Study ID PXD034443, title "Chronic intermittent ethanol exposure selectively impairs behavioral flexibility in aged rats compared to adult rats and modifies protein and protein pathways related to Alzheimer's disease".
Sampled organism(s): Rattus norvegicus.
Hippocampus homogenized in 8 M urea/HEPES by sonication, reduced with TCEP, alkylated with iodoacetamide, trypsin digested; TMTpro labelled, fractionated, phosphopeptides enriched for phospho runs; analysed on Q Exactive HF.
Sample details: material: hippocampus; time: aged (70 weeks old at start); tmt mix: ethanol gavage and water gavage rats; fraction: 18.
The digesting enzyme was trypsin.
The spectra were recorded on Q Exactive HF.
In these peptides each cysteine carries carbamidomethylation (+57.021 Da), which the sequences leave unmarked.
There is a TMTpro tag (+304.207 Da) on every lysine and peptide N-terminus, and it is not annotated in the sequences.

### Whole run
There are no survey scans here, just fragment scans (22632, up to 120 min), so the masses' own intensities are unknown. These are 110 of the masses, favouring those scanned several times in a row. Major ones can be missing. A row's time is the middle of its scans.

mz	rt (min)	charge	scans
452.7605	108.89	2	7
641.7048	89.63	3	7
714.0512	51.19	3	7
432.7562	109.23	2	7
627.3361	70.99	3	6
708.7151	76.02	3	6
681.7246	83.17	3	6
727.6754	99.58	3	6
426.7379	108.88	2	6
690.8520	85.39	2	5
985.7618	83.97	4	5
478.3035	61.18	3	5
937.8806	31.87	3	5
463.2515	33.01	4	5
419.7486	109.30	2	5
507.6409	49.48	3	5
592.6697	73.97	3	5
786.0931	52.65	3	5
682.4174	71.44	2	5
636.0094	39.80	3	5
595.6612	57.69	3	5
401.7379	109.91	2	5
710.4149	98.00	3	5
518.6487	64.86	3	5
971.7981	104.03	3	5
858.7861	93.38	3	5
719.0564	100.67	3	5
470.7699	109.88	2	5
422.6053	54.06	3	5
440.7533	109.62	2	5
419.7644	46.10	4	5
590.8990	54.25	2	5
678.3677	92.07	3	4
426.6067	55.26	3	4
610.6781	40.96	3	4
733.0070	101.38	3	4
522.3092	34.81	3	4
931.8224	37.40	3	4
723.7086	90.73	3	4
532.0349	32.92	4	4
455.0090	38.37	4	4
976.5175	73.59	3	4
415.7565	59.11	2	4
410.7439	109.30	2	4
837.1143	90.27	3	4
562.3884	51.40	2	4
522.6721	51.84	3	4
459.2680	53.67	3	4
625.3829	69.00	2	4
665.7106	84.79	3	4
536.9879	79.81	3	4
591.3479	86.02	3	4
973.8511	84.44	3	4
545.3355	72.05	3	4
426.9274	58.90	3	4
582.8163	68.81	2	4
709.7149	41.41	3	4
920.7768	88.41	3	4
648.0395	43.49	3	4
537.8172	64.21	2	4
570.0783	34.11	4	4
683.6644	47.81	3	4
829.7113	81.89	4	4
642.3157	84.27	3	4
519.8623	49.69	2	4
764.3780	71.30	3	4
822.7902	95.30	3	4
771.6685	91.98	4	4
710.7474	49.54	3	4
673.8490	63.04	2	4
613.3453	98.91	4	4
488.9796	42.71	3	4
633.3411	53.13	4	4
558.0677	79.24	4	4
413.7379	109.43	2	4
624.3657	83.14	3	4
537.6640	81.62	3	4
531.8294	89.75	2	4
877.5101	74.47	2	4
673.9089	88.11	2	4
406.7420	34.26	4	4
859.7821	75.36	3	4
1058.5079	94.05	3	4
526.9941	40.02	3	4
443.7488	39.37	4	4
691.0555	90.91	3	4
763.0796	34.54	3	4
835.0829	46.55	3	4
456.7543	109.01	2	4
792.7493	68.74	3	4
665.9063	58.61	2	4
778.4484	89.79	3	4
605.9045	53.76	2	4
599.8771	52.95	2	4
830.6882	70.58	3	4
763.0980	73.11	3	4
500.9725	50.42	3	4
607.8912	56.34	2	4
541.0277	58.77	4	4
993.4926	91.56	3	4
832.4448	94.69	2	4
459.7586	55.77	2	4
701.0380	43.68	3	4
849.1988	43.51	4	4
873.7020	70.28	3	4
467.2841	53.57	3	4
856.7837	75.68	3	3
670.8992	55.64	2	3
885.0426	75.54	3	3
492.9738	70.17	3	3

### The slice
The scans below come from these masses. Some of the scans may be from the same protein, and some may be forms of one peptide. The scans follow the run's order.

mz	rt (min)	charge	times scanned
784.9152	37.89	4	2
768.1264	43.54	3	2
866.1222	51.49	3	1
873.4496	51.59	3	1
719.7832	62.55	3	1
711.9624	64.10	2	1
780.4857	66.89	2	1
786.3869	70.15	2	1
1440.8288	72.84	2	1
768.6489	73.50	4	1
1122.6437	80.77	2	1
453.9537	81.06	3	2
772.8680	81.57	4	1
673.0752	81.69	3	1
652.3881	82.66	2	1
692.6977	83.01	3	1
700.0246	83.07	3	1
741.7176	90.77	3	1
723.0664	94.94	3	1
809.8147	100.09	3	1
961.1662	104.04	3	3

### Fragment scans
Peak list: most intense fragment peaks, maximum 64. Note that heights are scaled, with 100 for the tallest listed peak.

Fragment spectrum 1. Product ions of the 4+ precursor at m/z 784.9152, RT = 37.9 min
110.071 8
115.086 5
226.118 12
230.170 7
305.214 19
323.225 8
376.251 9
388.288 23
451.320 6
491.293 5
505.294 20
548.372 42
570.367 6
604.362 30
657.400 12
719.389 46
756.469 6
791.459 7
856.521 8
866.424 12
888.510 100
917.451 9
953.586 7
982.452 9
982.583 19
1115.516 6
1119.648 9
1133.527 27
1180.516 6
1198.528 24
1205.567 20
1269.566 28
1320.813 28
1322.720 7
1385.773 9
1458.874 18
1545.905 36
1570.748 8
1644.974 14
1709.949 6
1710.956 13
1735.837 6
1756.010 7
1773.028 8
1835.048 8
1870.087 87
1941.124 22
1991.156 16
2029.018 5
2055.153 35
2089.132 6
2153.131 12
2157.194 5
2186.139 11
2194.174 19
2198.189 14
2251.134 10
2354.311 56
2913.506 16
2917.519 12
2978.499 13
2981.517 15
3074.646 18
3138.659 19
Top hit: AEVDM[Oxidation]DTDAPQVSHKPGGEPK [99%]
Source protein: Cytoplasmic dynein 1 heavy chain 1 (Dync1h1, P38650)
Peak identities:
- y1, 451.320
- y2, 548.372
- y5, 791.459
- y6, 888.510
- y7, 1320.813
- y14, 2055.153
- b1, 376.251
- b2, 505.294
- b3, 604.362
- b4, 719.389
- b5, 866.424
- b6-CH4SO, 917.451
- b8-CH4SO, 1133.527
- SHK internal, 657.400
- VSHK internal, 756.469
- imm. H, 110.071
- intact tag, 305.214

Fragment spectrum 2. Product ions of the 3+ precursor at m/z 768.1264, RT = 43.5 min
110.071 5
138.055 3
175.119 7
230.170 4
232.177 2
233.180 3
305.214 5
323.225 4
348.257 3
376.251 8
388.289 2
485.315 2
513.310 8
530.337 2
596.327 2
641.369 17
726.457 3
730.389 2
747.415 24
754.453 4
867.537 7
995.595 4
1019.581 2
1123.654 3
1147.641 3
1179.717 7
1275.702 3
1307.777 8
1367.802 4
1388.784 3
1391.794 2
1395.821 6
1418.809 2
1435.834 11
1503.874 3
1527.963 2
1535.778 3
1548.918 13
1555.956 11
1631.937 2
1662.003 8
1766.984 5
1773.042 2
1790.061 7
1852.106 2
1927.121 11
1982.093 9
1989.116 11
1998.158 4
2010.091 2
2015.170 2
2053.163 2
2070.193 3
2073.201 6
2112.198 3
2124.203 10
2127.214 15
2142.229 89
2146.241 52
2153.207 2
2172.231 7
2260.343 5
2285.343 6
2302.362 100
Top hit: AHQILQQKPAQYLR [99%]
Source protein: Phosphoinositide phospholipase C (Plch2, A0A8I6GLE1)
Peak identities:
- y1, 175.119
- y6, 747.415
- y7, 1179.717
- y8, 1307.777
- y9, 1435.834
- y10, 1548.918
- y11, 1662.003
- y12, 1790.061
- y13, 1927.121
- b1, 376.251
- b2, 513.310
- b3, 641.369
- b4, 754.453
- b5, 867.537
- b6, 995.595
- b7, 1123.654
- b8, 1555.956
- b11, 1852.106
- b12, 2015.170
- y6-NH3, 730.389
- y9-NH3, 1418.809
- y12-NH3, 1773.042
- b12-NH3, 1998.158
- a1, 348.257
- a2, 485.315
- a4, 726.457
- a8, 1527.963
- precursor, 2302.362
- imm. H, 110.071
- intact tag, 305.214

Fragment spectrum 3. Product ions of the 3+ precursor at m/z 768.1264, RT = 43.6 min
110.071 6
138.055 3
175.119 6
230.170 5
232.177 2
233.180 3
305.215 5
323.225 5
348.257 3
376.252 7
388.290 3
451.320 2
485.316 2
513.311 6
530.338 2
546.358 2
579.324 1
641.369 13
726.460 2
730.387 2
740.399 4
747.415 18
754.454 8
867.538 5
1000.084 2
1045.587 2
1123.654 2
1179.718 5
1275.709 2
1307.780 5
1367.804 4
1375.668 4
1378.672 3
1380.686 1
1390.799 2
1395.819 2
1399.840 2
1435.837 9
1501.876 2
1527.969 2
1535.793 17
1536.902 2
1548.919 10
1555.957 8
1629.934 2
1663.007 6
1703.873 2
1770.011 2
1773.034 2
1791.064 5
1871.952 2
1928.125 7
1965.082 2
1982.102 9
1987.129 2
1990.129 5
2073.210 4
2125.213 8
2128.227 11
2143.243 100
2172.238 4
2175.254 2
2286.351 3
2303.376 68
The same precursor as scan 2 and at about the same time. Recurring here: that scan's b7, b8, y1, y6, y7, y8, y9 and y10.
Top hit: AHQILQQKPAQYLR [99%]
Source protein: Phosphoinositide phospholipase C (Plch2, A0A8I6GLE1)
Peak identities:
- y1, 175.119
- y4, 579.324
- y6, 747.415
- y7, 1179.718
- y8, 1307.780
- y9, 1435.837
- y10, 1548.919
- b1, 376.252
- b2, 513.311
- b3, 641.369
- b4, 754.454
- b5, 867.538
- b7, 1123.654
- b8, 1555.957
- y6-NH3, 730.387
- y12-NH3, 1773.034
- a1, 348.257
- a2, 485.316
- a4, 726.460
- a8, 1527.969
- imm. H, 110.071
- intact tag, 305.215

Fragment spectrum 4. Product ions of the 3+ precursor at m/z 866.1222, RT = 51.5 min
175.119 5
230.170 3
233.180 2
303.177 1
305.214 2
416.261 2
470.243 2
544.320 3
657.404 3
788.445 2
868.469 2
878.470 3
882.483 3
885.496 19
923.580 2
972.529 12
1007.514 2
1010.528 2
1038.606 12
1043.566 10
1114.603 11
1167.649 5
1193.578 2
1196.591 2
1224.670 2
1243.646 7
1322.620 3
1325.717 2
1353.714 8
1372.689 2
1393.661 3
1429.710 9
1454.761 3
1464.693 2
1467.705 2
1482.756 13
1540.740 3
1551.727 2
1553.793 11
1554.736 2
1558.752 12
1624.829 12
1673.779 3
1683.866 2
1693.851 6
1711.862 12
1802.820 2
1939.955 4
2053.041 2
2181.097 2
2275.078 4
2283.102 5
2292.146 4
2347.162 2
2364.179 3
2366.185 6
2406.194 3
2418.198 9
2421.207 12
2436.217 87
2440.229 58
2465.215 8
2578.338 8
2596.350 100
Top hit: GKEDEGEEAASPMLQIQR [99%]
Source protein: Cytoplasmic dynein 1 heavy chain 1 (Dync1h1, P38650)
Peak identities:
- y1, 175.119
- y2, 303.177
- y3, 416.261
- y4, 544.320
- y5, 657.404
- y6, 788.445
- y7, 885.496
- y8, 972.529
- y9, 1043.566
- y10, 1114.603
- y11, 1243.646
- y12, 1372.689
- y13, 1429.710
- y14, 1558.752
- y15, 1673.779
- y16, 1802.820
- b3, 923.580
- b4, 1038.606
- b5, 1167.649
- b6, 1224.670
- b7, 1353.714
- b8, 1482.756
- b9, 1553.793
- b10, 1624.829
- b11, 1711.862
- b13, 1939.955
- b14, 2053.041
- b15, 2181.097
- y7-NH3, 868.469
- y14-H2O, 1540.740
- b11-H2O, 1693.851
- a7, 1325.717
- a8, 1454.761
- a11, 1683.866
- precursor, 2596.350
- PMLQ internal, 470.243
- intact tag, 305.214

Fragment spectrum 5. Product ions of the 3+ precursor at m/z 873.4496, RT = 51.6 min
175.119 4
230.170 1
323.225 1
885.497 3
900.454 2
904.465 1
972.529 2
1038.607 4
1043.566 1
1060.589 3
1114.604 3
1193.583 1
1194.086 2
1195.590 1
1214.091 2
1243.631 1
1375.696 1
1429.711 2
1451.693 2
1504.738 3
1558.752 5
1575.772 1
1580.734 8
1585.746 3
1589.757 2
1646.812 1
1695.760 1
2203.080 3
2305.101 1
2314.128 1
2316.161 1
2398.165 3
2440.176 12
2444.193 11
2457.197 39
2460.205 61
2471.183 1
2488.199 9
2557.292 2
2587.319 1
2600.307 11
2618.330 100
Against scan 4, this peptide measures about 21.98 Da heavier. Shared peaks include that scan's b4, y1, y7, y8, y9, y10 and y13. Shifted by that mass: scan 4's b7 to 1375.696, b8 to 1504.738, b9 to 1575.772, b10 to 1646.812, b15 to 2203.080.
Top hit: GKEDEGEEAASPMLQIQR and a sodium ion in place of a proton (+21.982 Da), position not fixed by the fragments [90%]
Source protein: Cytoplasmic dynein 1 heavy chain 1 (Dync1h1, P38650)
Peak identities:
- y1, 175.119
- y7, 885.497
- y8, 972.529
- y9, 1043.566
- y10, 1114.604
- y13, 1429.711
- y14, 1580.734
- y15, 1695.760
- b4, 1038.607
- b7, 1375.696
- b8, 1504.738
- b9, 1575.772
- b10, 1646.812
- b15, 2203.080
- b16, 2316.161
- b9-NH3, 1558.752
- b17-NH3(2+), 1214.091
- precursor, 2618.330

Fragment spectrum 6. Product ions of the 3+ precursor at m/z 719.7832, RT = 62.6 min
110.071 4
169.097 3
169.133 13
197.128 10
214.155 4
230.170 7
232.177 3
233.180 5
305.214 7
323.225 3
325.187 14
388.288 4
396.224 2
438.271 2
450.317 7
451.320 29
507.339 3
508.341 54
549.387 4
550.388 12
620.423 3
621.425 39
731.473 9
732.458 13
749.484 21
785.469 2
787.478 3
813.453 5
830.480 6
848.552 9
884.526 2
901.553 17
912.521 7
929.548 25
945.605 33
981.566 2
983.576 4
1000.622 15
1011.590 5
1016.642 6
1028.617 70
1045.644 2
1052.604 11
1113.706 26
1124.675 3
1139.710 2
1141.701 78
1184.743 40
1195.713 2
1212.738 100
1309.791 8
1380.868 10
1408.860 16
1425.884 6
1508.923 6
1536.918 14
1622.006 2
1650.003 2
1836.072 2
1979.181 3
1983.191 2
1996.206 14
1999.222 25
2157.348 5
Top hit: RTPNGVVLAPVQLGK [99%]
Source protein: Cytoplasmic dynein 1 heavy chain 1 (Dync1h1, P38650)
Peak identities:
- y1, 451.320
- y2, 508.341
- y3, 621.425
- y4, 749.484
- y5, 848.552
- y6, 945.605
- y7, 1016.642
- b5, 830.480
- b6, 929.548
- b7, 1028.617
- b8, 1141.701
- b9, 1212.738
- b10, 1309.791
- b11, 1408.860
- b12, 1536.918
- b13, 1650.003
- y4-H2O, 731.473
- y4-NH3, 732.458
- b5-NH3, 813.453
- b6-NH3, 912.521
- b7-NH3, 1011.590
- b8-NH3, 1124.675
- b9-NH3, 1195.713
- a6, 901.553
- a7, 1000.622
- a8, 1113.706
- a9, 1184.743
- a11, 1380.868
- a12, 1508.923
- a13, 1622.006
- precursor, 2157.348
- AP internal, 169.097
- PV-CO internal, 169.133
- PV internal, 197.128
- PVQ internal, 325.187
- APVQ internal, 396.224
- PVQL internal, 438.271
- intact tag, 305.214

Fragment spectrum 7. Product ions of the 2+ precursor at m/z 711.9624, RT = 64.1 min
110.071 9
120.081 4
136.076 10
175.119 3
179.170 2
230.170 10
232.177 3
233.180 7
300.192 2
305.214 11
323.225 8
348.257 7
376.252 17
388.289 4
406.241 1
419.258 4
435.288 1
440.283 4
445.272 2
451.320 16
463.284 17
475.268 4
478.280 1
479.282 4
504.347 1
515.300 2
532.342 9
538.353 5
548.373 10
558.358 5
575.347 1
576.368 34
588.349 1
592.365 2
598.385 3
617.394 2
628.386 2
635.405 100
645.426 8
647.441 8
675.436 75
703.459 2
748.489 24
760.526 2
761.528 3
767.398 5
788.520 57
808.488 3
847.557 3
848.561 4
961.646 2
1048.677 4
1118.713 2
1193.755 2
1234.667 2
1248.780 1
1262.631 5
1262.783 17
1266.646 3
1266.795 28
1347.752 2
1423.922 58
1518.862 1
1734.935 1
Top hit: ASLVIPSK [99%]
Source protein: Inter-alpha-trypsin inhibitor heavy chain 5 (Itih5, M0RAR2)
Peak identities:
- y1, 451.320
- y2, 538.353
- y3, 635.405
- y4, 748.489
- y5, 847.557
- b1, 376.252
- b2, 463.284
- b3, 576.368
- b4, 675.436
- b5, 788.520
- y3-H2O, 617.394
- b2-H2O, 445.272
- b3-H2O, 558.358
- a1, 348.257
- a2, 435.288
- a3, 548.373
- a4, 647.441
- a5, 760.526
- SLV internal, 300.192
- intact tag, 305.214

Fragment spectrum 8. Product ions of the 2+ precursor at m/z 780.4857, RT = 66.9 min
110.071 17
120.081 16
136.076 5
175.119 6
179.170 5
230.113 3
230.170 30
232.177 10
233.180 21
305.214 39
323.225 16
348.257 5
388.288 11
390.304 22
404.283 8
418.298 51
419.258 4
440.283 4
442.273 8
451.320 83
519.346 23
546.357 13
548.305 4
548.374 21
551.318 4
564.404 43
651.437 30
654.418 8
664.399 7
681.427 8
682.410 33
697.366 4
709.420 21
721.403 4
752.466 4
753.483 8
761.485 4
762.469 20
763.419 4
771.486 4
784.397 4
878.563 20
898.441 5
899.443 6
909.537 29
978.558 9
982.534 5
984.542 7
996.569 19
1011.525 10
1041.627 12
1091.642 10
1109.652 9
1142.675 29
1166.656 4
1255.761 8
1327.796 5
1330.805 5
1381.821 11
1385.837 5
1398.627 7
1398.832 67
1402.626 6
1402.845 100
Top hit: ITYVQSLK [99%]
Source protein: Cytoplasmic dynein 1 heavy chain 1 (Dync1h1, P38650)
Peak identities:
- y1, 451.320
- y2, 564.404
- y3, 651.437
- y5, 878.563
- y6, 1041.627
- y7, 1142.675
- b1, 418.298
- b2, 519.346
- b3, 682.410
- b5, 909.537
- b6, 996.569
- b7, 1109.652
- y4-H2O, 761.485
- y4-NH3, 762.469
- b3-H2O, 664.399
- b6-H2O, 978.558
- b7-H2O, 1091.642
- a1, 390.304
- a3, 654.418
- precursor-H2O(2+), 771.486
- imm. Y, 136.076
- intact tag, 305.214

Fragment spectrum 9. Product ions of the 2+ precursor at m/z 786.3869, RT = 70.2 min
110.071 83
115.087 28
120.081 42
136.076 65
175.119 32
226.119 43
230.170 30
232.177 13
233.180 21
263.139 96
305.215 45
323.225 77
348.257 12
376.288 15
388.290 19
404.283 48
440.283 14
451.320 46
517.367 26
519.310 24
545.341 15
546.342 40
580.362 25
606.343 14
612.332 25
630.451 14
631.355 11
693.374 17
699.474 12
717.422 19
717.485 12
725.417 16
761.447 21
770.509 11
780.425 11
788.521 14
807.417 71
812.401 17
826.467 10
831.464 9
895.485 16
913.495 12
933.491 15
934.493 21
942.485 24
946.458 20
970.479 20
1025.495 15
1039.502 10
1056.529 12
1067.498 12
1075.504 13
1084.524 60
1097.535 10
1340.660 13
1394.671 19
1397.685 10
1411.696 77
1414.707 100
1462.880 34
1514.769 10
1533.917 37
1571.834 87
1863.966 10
Top hit: VDSSNYNPQPF [99%]
Source protein: Phosphoinositide phospholipase C (Plch2, A0A8I6GLE1)
Peak identities:
- y2, 263.139
- b1, 404.283
- b2, 519.310
- b3, 606.343
- b4, 693.374
- b5, 807.417
- b6, 970.479
- b7, 1084.524
- b7-NH3, 1067.498
- a1, 376.288
- a6, 942.485
- a7, 1056.529
- imm. F, 120.081
- imm. Y, 136.076
- intact tag, 305.215

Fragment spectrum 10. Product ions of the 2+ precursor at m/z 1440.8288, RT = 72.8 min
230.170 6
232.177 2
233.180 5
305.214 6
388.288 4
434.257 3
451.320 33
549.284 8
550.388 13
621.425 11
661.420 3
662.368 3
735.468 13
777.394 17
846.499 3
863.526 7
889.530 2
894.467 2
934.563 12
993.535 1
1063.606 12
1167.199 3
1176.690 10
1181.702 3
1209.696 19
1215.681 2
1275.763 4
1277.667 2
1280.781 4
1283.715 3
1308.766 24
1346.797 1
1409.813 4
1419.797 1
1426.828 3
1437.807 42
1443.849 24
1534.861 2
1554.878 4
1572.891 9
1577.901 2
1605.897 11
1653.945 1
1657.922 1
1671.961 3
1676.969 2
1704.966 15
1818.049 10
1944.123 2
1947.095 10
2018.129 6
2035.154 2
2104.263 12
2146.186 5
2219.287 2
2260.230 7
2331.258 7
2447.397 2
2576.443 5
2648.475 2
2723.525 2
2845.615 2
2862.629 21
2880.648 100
Top hit: EDLDKVEPAVIEAQNAVK [99%]
Source protein: Cytoplasmic dynein 1 heavy chain 1 (Dync1h1, P38650)
Peak identities:
- y1, 451.320
- y2, 550.388
- y3, 621.425
- y4, 735.468
- y5, 863.526
- y6, 934.563
- y7, 1063.606
- y8, 1176.690
- y9, 1275.763
- y10, 1346.797
- y11, 1443.849
- y12, 1572.891
- y13, 1671.961
- y14, 2104.263
- y15, 2219.287
- y17, 2447.397
- b1, 434.257
- b2, 549.284
- b3, 662.368
- b4, 777.394
- b5, 1209.696
- b6, 1308.766
- b7, 1437.807
- b8, 1534.861
- b9, 1605.897
- b10, 1704.966
- b11, 1818.049
- b12, 1947.095
- b13, 2018.129
- b14, 2146.186
- b15, 2260.230
- b16, 2331.258
- b17(2+), 1215.681
- y5-NH3, 846.499
- y11-NH3, 1426.828
- y12-H2O, 1554.878
- y13-H2O, 1653.945
- b7-H2O, 1419.797
- a5, 1181.702
- a7, 1409.813
- a9, 1577.901
- a10, 1676.969
- precursor, 2880.648
- LDK internal, 661.420
- intact tag, 305.214

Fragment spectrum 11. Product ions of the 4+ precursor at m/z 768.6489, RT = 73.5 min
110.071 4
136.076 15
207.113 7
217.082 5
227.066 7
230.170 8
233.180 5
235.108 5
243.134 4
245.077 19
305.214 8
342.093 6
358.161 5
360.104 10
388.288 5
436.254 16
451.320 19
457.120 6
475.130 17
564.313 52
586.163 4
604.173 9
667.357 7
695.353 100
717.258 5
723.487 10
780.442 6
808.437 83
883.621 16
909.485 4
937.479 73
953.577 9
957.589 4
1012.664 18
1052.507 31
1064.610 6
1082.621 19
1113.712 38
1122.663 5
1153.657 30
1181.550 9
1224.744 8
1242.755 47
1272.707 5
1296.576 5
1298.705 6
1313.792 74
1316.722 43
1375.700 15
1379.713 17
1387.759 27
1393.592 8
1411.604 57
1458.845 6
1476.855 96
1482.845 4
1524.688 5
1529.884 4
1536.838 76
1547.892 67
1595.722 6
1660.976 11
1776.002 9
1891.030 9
Top hit: MQMLEDEDDLAYAETEKK [99%]
Source protein: Cytoplasmic dynein 1 heavy chain 1 (Dync1h1, P38650)
Peak identities:
- y1, 451.320
- y2, 883.621
- y3, 1012.664
- y4, 1113.712
- y5, 1242.755
- y6, 1313.792
- y7, 1476.855
- y8, 1547.892
- y9, 1660.976
- y10, 1776.002
- y11, 1891.030
- b1, 436.254
- b2, 564.313
- b3, 695.353
- b4, 808.437
- b5, 937.479
- b6, 1052.507
- b7, 1181.550
- b8, 1296.576
- b9, 1411.604
- b10, 1524.688
- b11, 1595.722
- y5-H2O, 1224.744
- y7-H2O, 1458.845
- y8-H2O, 1529.884
- b9-H2O, 1393.592
- a3, 667.357
- a4, 780.442
- a5, 909.485
- AY-CO internal, 207.113
- ED-CO internal, 217.082
- ED-H2O internal, 227.066
- AY internal, 235.108
- LE internal, 243.134
- ED internal, 245.077
- DED-H2O internal, 342.093
- LED internal, 358.161
- DED internal, 360.104
- DEDD internal, 475.130
- imm. Y, 136.076
- intact tag, 305.214

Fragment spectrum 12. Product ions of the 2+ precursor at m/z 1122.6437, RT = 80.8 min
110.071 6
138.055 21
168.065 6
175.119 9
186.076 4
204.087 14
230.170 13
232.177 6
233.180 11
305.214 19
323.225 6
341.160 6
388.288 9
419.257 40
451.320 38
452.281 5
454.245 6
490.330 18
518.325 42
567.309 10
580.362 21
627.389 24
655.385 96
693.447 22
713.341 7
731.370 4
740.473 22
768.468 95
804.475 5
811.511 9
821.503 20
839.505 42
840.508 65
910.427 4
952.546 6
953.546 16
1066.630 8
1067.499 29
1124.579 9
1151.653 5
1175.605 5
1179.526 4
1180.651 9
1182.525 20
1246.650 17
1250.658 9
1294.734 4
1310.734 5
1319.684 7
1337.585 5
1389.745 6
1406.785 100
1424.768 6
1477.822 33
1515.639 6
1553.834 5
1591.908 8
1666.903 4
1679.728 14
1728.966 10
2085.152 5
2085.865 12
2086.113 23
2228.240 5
Top hit: NVHLAPGWLMQLEK [99%]
Source protein: Cytoplasmic dynein 1 heavy chain 1 (Dync1h1, P38650)
Peak identities:
- y1, 451.320
- y2, 580.362
- y3, 693.447
- y4, 821.503
- y5, 952.546
- b1, 419.257
- b2, 518.325
- b3, 655.385
- b4, 768.468
- b5, 839.505
- y4-NH3, 804.475
- a2, 490.330
- a3, 627.389
- a4, 740.473
- a5, 811.511
- PGW internal, 341.160
- PGWL internal, 454.245
- PGWLMQ internal, 713.341
- imm. H, 110.071
- intact tag, 305.214

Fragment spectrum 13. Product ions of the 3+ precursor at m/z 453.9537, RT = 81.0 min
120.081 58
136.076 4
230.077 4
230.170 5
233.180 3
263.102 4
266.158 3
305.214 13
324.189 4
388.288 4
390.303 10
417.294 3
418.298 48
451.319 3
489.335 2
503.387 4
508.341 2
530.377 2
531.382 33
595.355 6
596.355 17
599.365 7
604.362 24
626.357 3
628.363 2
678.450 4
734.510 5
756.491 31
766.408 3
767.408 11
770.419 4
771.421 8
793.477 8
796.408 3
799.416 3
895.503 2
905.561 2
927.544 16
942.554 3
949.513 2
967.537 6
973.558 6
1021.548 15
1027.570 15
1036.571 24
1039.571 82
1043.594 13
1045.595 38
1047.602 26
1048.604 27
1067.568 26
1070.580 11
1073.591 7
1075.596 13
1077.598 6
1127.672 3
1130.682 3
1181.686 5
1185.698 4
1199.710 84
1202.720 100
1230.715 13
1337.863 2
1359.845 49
Top hit: LADLLGK plus a sodium ion in place of a proton (+21.982 Da), site not determined [40%]
Source protein: Cytoplasmic dynein 1 heavy chain 1 (Dync1h1, P38650), if the peptide is right
Peak identities:
- y1, 451.319
- y2, 508.341
- y4, 734.510
- y6, 942.554
- b1, 418.298
- b2, 489.335
- a1, 390.303
- precursor, 1359.845
- intact tag, 305.214

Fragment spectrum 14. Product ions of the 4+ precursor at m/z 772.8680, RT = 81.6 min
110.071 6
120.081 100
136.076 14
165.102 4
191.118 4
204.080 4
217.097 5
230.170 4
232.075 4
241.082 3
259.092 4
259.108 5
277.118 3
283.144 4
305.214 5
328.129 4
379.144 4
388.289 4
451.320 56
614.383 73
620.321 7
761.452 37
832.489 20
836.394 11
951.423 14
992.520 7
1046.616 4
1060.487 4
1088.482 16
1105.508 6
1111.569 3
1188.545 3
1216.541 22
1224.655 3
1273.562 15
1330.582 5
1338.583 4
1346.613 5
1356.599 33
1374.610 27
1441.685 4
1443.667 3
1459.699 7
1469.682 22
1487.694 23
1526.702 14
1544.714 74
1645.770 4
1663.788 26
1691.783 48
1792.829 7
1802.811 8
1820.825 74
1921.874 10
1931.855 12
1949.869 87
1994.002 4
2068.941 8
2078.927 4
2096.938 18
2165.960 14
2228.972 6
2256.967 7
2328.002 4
Top hit: EADTDDHQGTLGFEEFCAFYK [99%]
Source protein: Phosphoinositide phospholipase C (Plch2, A0A8I6GLE1)
Peak identities:
- y1, 451.320
- y2, 614.383
- y3, 761.452
- y4, 832.489
- y5, 992.520
- b3, 620.321
- b5, 836.394
- b6, 951.423
- b7, 1088.482
- b8, 1216.541
- b9, 1273.562
- b10, 1374.610
- b11, 1487.694
- b12, 1544.714
- b13, 1691.783
- b14, 1820.825
- b15, 1949.869
- b16, 2096.938
- b17, 2256.967
- b18, 2328.002
- b10-H2O, 1356.599
- b11-H2O, 1469.682
- b12-H2O, 1526.702
- b14-H2O, 1802.811
- b15-H2O, 1931.855
- b16-H2O, 2078.927
- a7, 1060.487
- a8, 1188.545
- a10, 1346.613
- a11, 1459.699
- a13, 1663.788
- a14, 1792.829
- a15, 1921.874
- a16, 2068.941
- a17, 2228.972
- CA-CO internal, 204.080
- CA internal, 232.075
- EE-H2O internal, 241.082
- EE internal, 259.092
- FE-H2O internal, 259.108
- FE internal, 277.118
- FCA internal, 379.144
- imm. H, 110.071
- imm. F, 120.081
- imm. Y, 136.076
- intact tag, 305.214

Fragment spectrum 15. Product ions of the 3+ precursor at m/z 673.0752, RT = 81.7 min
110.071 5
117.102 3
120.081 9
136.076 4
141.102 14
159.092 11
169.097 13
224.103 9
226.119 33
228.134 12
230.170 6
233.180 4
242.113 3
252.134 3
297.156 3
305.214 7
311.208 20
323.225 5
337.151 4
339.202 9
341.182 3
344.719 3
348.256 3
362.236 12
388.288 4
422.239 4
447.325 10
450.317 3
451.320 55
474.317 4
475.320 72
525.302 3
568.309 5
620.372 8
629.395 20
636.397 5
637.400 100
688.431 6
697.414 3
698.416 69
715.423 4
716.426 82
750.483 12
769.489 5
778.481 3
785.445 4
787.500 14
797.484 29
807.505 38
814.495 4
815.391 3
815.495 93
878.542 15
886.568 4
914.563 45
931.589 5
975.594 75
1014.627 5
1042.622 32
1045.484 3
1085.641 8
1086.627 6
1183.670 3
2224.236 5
Top hit: GLPGSVVQPAGIWK [99%]
Source protein: Dol-P-Man:Man(5)GlcNAc(2)-PP-Dol alpha-1,3-mannosyltransferase (Alg3, F1M8K7)
Peak identities:
- y1, 451.320
- y2, 637.400
- y3, 750.483
- y4, 807.505
- y5, 878.542
- y6, 975.594
- b1, 362.236
- b2, 475.320
- b4, 629.395
- b5, 716.426
- b6, 815.495
- b7, 914.563
- b8, 1042.622
- y2-NH3, 620.372
- y7-NH3, 1086.627
- b5-H2O, 698.416
- b6-H2O, 797.484
- a2, 447.325
- a5, 688.431
- a6, 787.500
- a7, 886.568
- a8, 1014.627
- PA-CO internal, 141.102
- PA internal, 169.097
- PGS-H2O internal, 224.103
- QP internal, 226.119
- VQ internal, 228.134
- PGS internal, 242.113
- QPA internal, 297.156
- PAGI internal, 339.202
- PGSV internal, 341.182
- PGSVVQ internal, 568.309
- imm. W, 159.092
- intact tag, 305.214

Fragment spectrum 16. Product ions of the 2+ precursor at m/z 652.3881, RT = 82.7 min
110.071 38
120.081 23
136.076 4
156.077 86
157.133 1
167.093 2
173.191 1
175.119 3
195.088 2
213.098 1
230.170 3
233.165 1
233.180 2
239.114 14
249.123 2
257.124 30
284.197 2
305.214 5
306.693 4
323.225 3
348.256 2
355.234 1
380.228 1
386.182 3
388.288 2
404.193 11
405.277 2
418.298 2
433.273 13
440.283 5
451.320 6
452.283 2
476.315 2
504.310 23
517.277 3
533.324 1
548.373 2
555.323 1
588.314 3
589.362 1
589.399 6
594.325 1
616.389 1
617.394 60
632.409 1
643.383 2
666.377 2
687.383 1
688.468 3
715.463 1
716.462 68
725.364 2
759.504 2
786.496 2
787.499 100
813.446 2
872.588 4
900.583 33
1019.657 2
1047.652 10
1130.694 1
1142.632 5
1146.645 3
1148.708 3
Top hit: QALVAIFTH [99%]
Source protein: Cytoplasmic dynein 1 heavy chain 1 (Dync1h1, P38650)
Peak identities:
- y1, 156.077
- y2, 257.124
- y3, 404.193
- y4, 517.277
- y5, 588.314
- y6, 687.383
- b1, 433.273
- b2, 504.310
- b3, 617.394
- b4, 716.462
- b5, 787.499
- b6, 900.583
- b7, 1047.652
- b8, 1148.708
- y2-H2O, 239.114
- y3-H2O, 386.182
- b8-H2O, 1130.694
- a1, 405.277
- a2, 476.315
- a3, 589.399
- a4, 688.468
- a5, 759.504
- a6, 872.588
- a7, 1019.657
- precursor-H2O(2+), 643.383
- FT internal, 249.123
- ALV internal, 284.197
- ALVA internal, 355.234
- imm. H, 110.071
- imm. F, 120.081
- intact tag, 305.214

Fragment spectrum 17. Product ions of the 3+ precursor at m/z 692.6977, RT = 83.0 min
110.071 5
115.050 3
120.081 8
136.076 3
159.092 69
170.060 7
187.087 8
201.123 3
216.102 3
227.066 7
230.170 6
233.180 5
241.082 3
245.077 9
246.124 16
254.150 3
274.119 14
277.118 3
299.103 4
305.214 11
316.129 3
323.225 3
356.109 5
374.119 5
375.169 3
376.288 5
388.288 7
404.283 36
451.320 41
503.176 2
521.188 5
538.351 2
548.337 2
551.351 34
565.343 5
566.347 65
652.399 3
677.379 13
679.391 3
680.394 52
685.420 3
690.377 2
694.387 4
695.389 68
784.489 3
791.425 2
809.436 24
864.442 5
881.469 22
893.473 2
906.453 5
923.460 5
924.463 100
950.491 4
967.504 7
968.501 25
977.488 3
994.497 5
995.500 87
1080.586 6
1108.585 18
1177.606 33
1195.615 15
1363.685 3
Top hit: VFEEDALSWEDK [99%]
Source protein: Cytoplasmic dynein 1 heavy chain 1 (Dync1h1, P38650)
Peak identities:
- y1, 451.320
- y2, 566.347
- y3, 695.389
- y4, 881.469
- y5, 968.501
- b1, 404.283
- b2, 551.351
- b3, 680.394
- b4, 809.436
- b5, 924.463
- b6, 995.500
- b7, 1108.585
- b8, 1195.615
- y2-H2O, 548.337
- y3-H2O, 677.379
- y4-NH3, 864.442
- y5-H2O, 950.491
- b4-H2O, 791.425
- b5-H2O, 906.453
- b6-H2O, 977.488
- b8-H2O, 1177.606
- b9-H2O, 1363.685
- a1, 376.288
- a3, 652.399
- a6, 967.504
- a7, 1080.586
- LS internal, 201.123
- ED-H2O internal, 227.066
- ED internal, 245.077
- SW-CO internal, 246.124
- SW internal, 274.119
- FE internal, 277.118
- WE internal, 316.129
- EED-H2O internal, 356.109
- EED internal, 374.119
- FEED internal, 521.188
- imm. F, 120.081
- imm. W, 159.092
- intact tag, 305.214

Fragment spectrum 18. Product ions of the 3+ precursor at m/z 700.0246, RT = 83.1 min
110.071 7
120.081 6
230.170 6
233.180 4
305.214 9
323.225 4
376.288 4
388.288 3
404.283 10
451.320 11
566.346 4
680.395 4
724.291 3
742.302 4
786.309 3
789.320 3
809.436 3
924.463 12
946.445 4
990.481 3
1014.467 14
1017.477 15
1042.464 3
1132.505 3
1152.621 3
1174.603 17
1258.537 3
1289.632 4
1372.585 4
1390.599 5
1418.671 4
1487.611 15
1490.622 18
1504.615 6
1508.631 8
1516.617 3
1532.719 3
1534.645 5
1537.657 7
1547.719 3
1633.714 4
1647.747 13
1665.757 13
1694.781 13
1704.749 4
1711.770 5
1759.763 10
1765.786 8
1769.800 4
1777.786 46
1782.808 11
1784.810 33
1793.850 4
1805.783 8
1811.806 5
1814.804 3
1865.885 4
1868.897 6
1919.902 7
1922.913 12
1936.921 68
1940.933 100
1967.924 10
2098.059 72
Relative to scan 17, the neutral mass is about 21.98 Da heavier. Recurring here: that scan's b1, b3, b4, b5, y1 and y2. Shifted by that mass: scan 17's y5 to 990.481.
Top hit: VFEEDALSWEDK, carrying a sodium ion in place of a proton (+21.982 Da) at an undetermined site [90%]
Source protein: Cytoplasmic dynein 1 heavy chain 1 (Dync1h1, P38650)
Peak identities:
- y1, 451.320
- y2, 566.346
- y5, 990.481
- y7, 1174.603
- y8, 1289.632
- y9, 1418.671
- y10, 1547.719
- y11, 1694.781
- b1, 404.283
- b3, 680.395
- b4, 809.436
- b5, 924.463
- b10, 1532.719
- b11, 1647.747
- a1, 376.288
- precursor, 2098.059
- imm. F, 120.081
- intact tag, 305.214

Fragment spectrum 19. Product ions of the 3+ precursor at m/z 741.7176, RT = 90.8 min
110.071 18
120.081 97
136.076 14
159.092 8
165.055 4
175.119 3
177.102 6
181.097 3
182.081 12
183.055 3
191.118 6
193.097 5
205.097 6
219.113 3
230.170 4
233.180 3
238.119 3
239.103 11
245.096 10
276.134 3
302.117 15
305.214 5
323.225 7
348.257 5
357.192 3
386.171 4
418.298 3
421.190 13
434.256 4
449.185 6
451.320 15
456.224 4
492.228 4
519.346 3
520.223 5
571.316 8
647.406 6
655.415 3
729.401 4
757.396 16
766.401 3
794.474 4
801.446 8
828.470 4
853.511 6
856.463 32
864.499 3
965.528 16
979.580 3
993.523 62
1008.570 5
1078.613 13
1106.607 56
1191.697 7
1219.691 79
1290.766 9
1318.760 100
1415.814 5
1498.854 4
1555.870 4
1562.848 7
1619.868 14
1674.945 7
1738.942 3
Top hit: EHWVHILVPM[Oxidation]GFAFGY [85%] or EHWVHILVP[Oxidation]MGFAFGY [10%]
Source protein: NADH dehydrogenase [ubiquinone] 1 beta subcomplex subunit 1 (Ndufb1, P0DN35)
Peak identities (best match):
- y1, 182.081
- y2, 239.103
- y3, 386.171
- b1, 434.256
- b2, 571.316
- b3, 757.396
- b4, 856.463
- b5, 993.523
- b6, 1106.607
- b7, 1219.691
- b8, 1318.760
- b9, 1415.814
- b10, 1562.848
- b11, 1619.868
- b10-CH4SO, 1498.854
- b11-CH4SO, 1555.870
- a3, 729.401
- a4, 828.470
- a5, 965.528
- a6, 1078.613
- a7, 1191.697
- a8, 1290.766
- GF-CO internal, 177.102
- FA-CO internal, 191.118
- GF internal, 205.097
- FA internal, 219.113
- PM[Oxidation] internal, 245.096
- GFA internal, 276.134
- PM[Oxidation]G internal, 302.117
- PM[Oxidation]GF internal, 449.185
- PM[Oxidation]GFA internal, 520.223
- imm. H, 110.071
- imm. F, 120.081
- imm. Y, 136.076
- imm. W, 159.092
- intact tag, 305.214

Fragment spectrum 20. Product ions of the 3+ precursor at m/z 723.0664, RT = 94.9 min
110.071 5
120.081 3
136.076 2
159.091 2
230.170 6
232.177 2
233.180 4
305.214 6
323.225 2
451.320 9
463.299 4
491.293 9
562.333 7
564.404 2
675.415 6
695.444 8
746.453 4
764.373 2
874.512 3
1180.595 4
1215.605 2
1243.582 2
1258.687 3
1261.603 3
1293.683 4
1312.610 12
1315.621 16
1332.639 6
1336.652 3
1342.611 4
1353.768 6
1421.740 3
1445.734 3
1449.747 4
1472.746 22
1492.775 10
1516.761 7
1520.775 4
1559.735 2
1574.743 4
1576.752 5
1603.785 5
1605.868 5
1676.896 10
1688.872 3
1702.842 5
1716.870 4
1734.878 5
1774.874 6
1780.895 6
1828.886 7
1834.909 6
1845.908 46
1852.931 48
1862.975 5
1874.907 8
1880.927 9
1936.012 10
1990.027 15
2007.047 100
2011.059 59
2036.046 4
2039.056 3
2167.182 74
Top hit: WAIAQLNYADMLK + a sodium ion in place of a proton (+21.982 Da) (site open) [90%]
Source protein: Cytoplasmic dynein 1 heavy chain 1 (Dync1h1, P38650)
Peak identities:
- y1, 451.320
- y2, 564.404
- y3, 695.444
- y7, 1180.595
- y8, 1293.683
- y9, 1421.740
- y10, 1492.775
- y11, 1605.868
- y12, 1676.896
- b1, 491.293
- b2, 562.333
- b3, 675.415
- b4, 746.453
- b5, 874.512
- b10, 1472.746
- b11, 1603.785
- b12, 1716.870
- a1, 463.299
- a12, 1688.872
- precursor, 2167.182
- imm. Y, 136.076
- imm. W, 159.091
- intact tag, 305.214

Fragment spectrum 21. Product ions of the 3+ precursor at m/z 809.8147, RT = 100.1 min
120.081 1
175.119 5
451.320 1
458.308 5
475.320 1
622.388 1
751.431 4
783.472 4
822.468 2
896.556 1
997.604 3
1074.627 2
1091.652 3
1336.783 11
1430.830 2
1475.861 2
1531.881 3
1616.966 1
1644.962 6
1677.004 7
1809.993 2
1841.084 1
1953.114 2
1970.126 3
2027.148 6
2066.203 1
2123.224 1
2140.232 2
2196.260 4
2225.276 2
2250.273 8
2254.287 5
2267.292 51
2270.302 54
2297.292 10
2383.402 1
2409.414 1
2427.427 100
Top hit: GIFEALRPLETLPVEGLIR [99%]
Source protein: Cytoplasmic dynein 1 heavy chain 1 (Dync1h1, P38650)
Peak identities:
- y1, 175.119
- y4, 458.308
- y7, 783.472
- y8, 896.556
- y9, 997.604
- y12, 1336.783
- y15, 1677.004
- y17, 1953.114
- y18, 2066.203
- b2, 475.320
- b3, 622.388
- b4, 751.431
- b5, 822.468
- b7, 1091.652
- b10, 1430.830
- b11, 1531.881
- b12, 1644.962
- b14, 1841.084
- b15, 1970.126
- b16, 2027.148
- b17, 2140.232
- y13-NH3, 1475.861
- b7-NH3, 1074.627
- b17-NH3, 2123.224
- a12, 1616.966
- precursor, 2427.427
- imm. F, 120.081

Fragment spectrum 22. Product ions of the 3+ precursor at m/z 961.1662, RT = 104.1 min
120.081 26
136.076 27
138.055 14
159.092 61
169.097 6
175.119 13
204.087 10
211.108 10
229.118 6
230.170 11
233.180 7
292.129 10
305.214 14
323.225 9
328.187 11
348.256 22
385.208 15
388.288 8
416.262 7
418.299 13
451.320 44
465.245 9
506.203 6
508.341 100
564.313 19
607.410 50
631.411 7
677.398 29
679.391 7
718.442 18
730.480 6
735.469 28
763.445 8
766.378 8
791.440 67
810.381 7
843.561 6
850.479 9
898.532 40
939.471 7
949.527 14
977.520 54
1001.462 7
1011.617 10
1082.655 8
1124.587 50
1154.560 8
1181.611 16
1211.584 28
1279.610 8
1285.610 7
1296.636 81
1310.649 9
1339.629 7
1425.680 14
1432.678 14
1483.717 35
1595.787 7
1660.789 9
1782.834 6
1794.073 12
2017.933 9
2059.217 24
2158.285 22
Top hit: CVLNWFGDWSTEALYQVGK [99%]
Source protein: Cytoplasmic dynein 1 heavy chain 1 (Dync1h1, P38650)
Peak identities:
- y1, 451.320
- y2, 508.341
- y3, 607.410
- y4, 735.469
- y5, 898.532
- y6, 1011.617
- y7, 1082.655
- b1, 465.245
- b2, 564.313
- b3, 677.398
- b4, 791.440
- b5, 977.520
- b6, 1124.587
- b7, 1181.611
- b8, 1296.636
- y4-NH3, 718.442
- b8-NH3, 1279.610
- a4, 763.445
- a5, 949.527
- YQ internal, 292.129
- WFGD internal, 506.203
- imm. F, 120.081
- imm. Y, 136.076
- imm. W, 159.092
- intact tag, 305.214

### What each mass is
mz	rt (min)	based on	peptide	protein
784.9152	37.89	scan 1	AEVDM[Oxidation]DTDAPQVSHKPGGEPK	Dync1h1
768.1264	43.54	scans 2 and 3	AHQILQQKPAQYLR	Plch2
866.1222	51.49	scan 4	GKEDEGEEAASPMLQIQR	Dync1h1
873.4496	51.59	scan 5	GKEDEGEEAASPMLQIQR, carrying a sodium ion in place of a proton (+21.982 Da) at an undetermined site	Dync1h1
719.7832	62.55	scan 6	RTPNGVVLAPVQLGK	Dync1h1
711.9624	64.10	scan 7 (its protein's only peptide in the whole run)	ASLVIPSK	Itih5 (rests on one peptide)
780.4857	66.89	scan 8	ITYVQSLK	Dync1h1
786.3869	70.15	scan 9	VDSSNYNPQPF	Plch2
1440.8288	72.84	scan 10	EDLDKVEPAVIEAQNAVK	Dync1h1
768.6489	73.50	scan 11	MQMLEDEDDLAYAETEKK	Dync1h1
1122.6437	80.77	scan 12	NVHLAPGWLMQLEK	Dync1h1
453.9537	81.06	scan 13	LADLLGK, carrying a sodium ion in place of a proton (+21.982 Da) at an undetermined site (only a guess)	Dync1h1, if the peptide is right
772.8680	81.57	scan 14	EADTDDHQGTLGFEEFCAFYK	Plch2
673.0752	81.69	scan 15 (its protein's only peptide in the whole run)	GLPGSVVQPAGIWK	Alg3 (rests on one peptide)
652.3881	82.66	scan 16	QALVAIFTH	Dync1h1
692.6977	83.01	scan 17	VFEEDALSWEDK	Dync1h1
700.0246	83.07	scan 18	VFEEDALSWEDK with a sodium ion in place of a proton (+21.982 Da) (unlocalised)	Dync1h1
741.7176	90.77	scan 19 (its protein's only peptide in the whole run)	EHWVHILVPM[Oxidation]GFAFGY (site uncertain)	Ndufb1 (rests on one peptide)
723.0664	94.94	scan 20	WAIAQLNYADMLK and a sodium ion in place of a proton (+21.982 Da), position not fixed by the fragments	Dync1h1
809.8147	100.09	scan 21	GIFEALRPLETLPVEGLIR	Dync1h1
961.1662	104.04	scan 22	CVLNWFGDWSTEALYQVGK	Dync1h1

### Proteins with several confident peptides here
- Scans 1, 4, 5, 6, 8, 10, 11, 12, 16, 17, 18, 20, 21 and 22: 12 peptides of Cytoplasmic dynein 1 heavy chain 1 (Dync1h1, P38650). These scans cover residues 353-361, 932-952, 1168-1175, 1513-1524, 2398-2415, 2641-2655, 2803-2821, 3087-3105, 3278-3295, 3393-3405, 4096-4109 and 4344-4361 of its 4644 residues. Scan 13 may belong here too.
- Scans 2, 3, 9 and 14: 3 peptides of Phosphoinositide phospholipase C (Plch2, A0A8I6GLE1). These scans cover residues 359-379, 809-822 and 838-848 of its 1570 residues.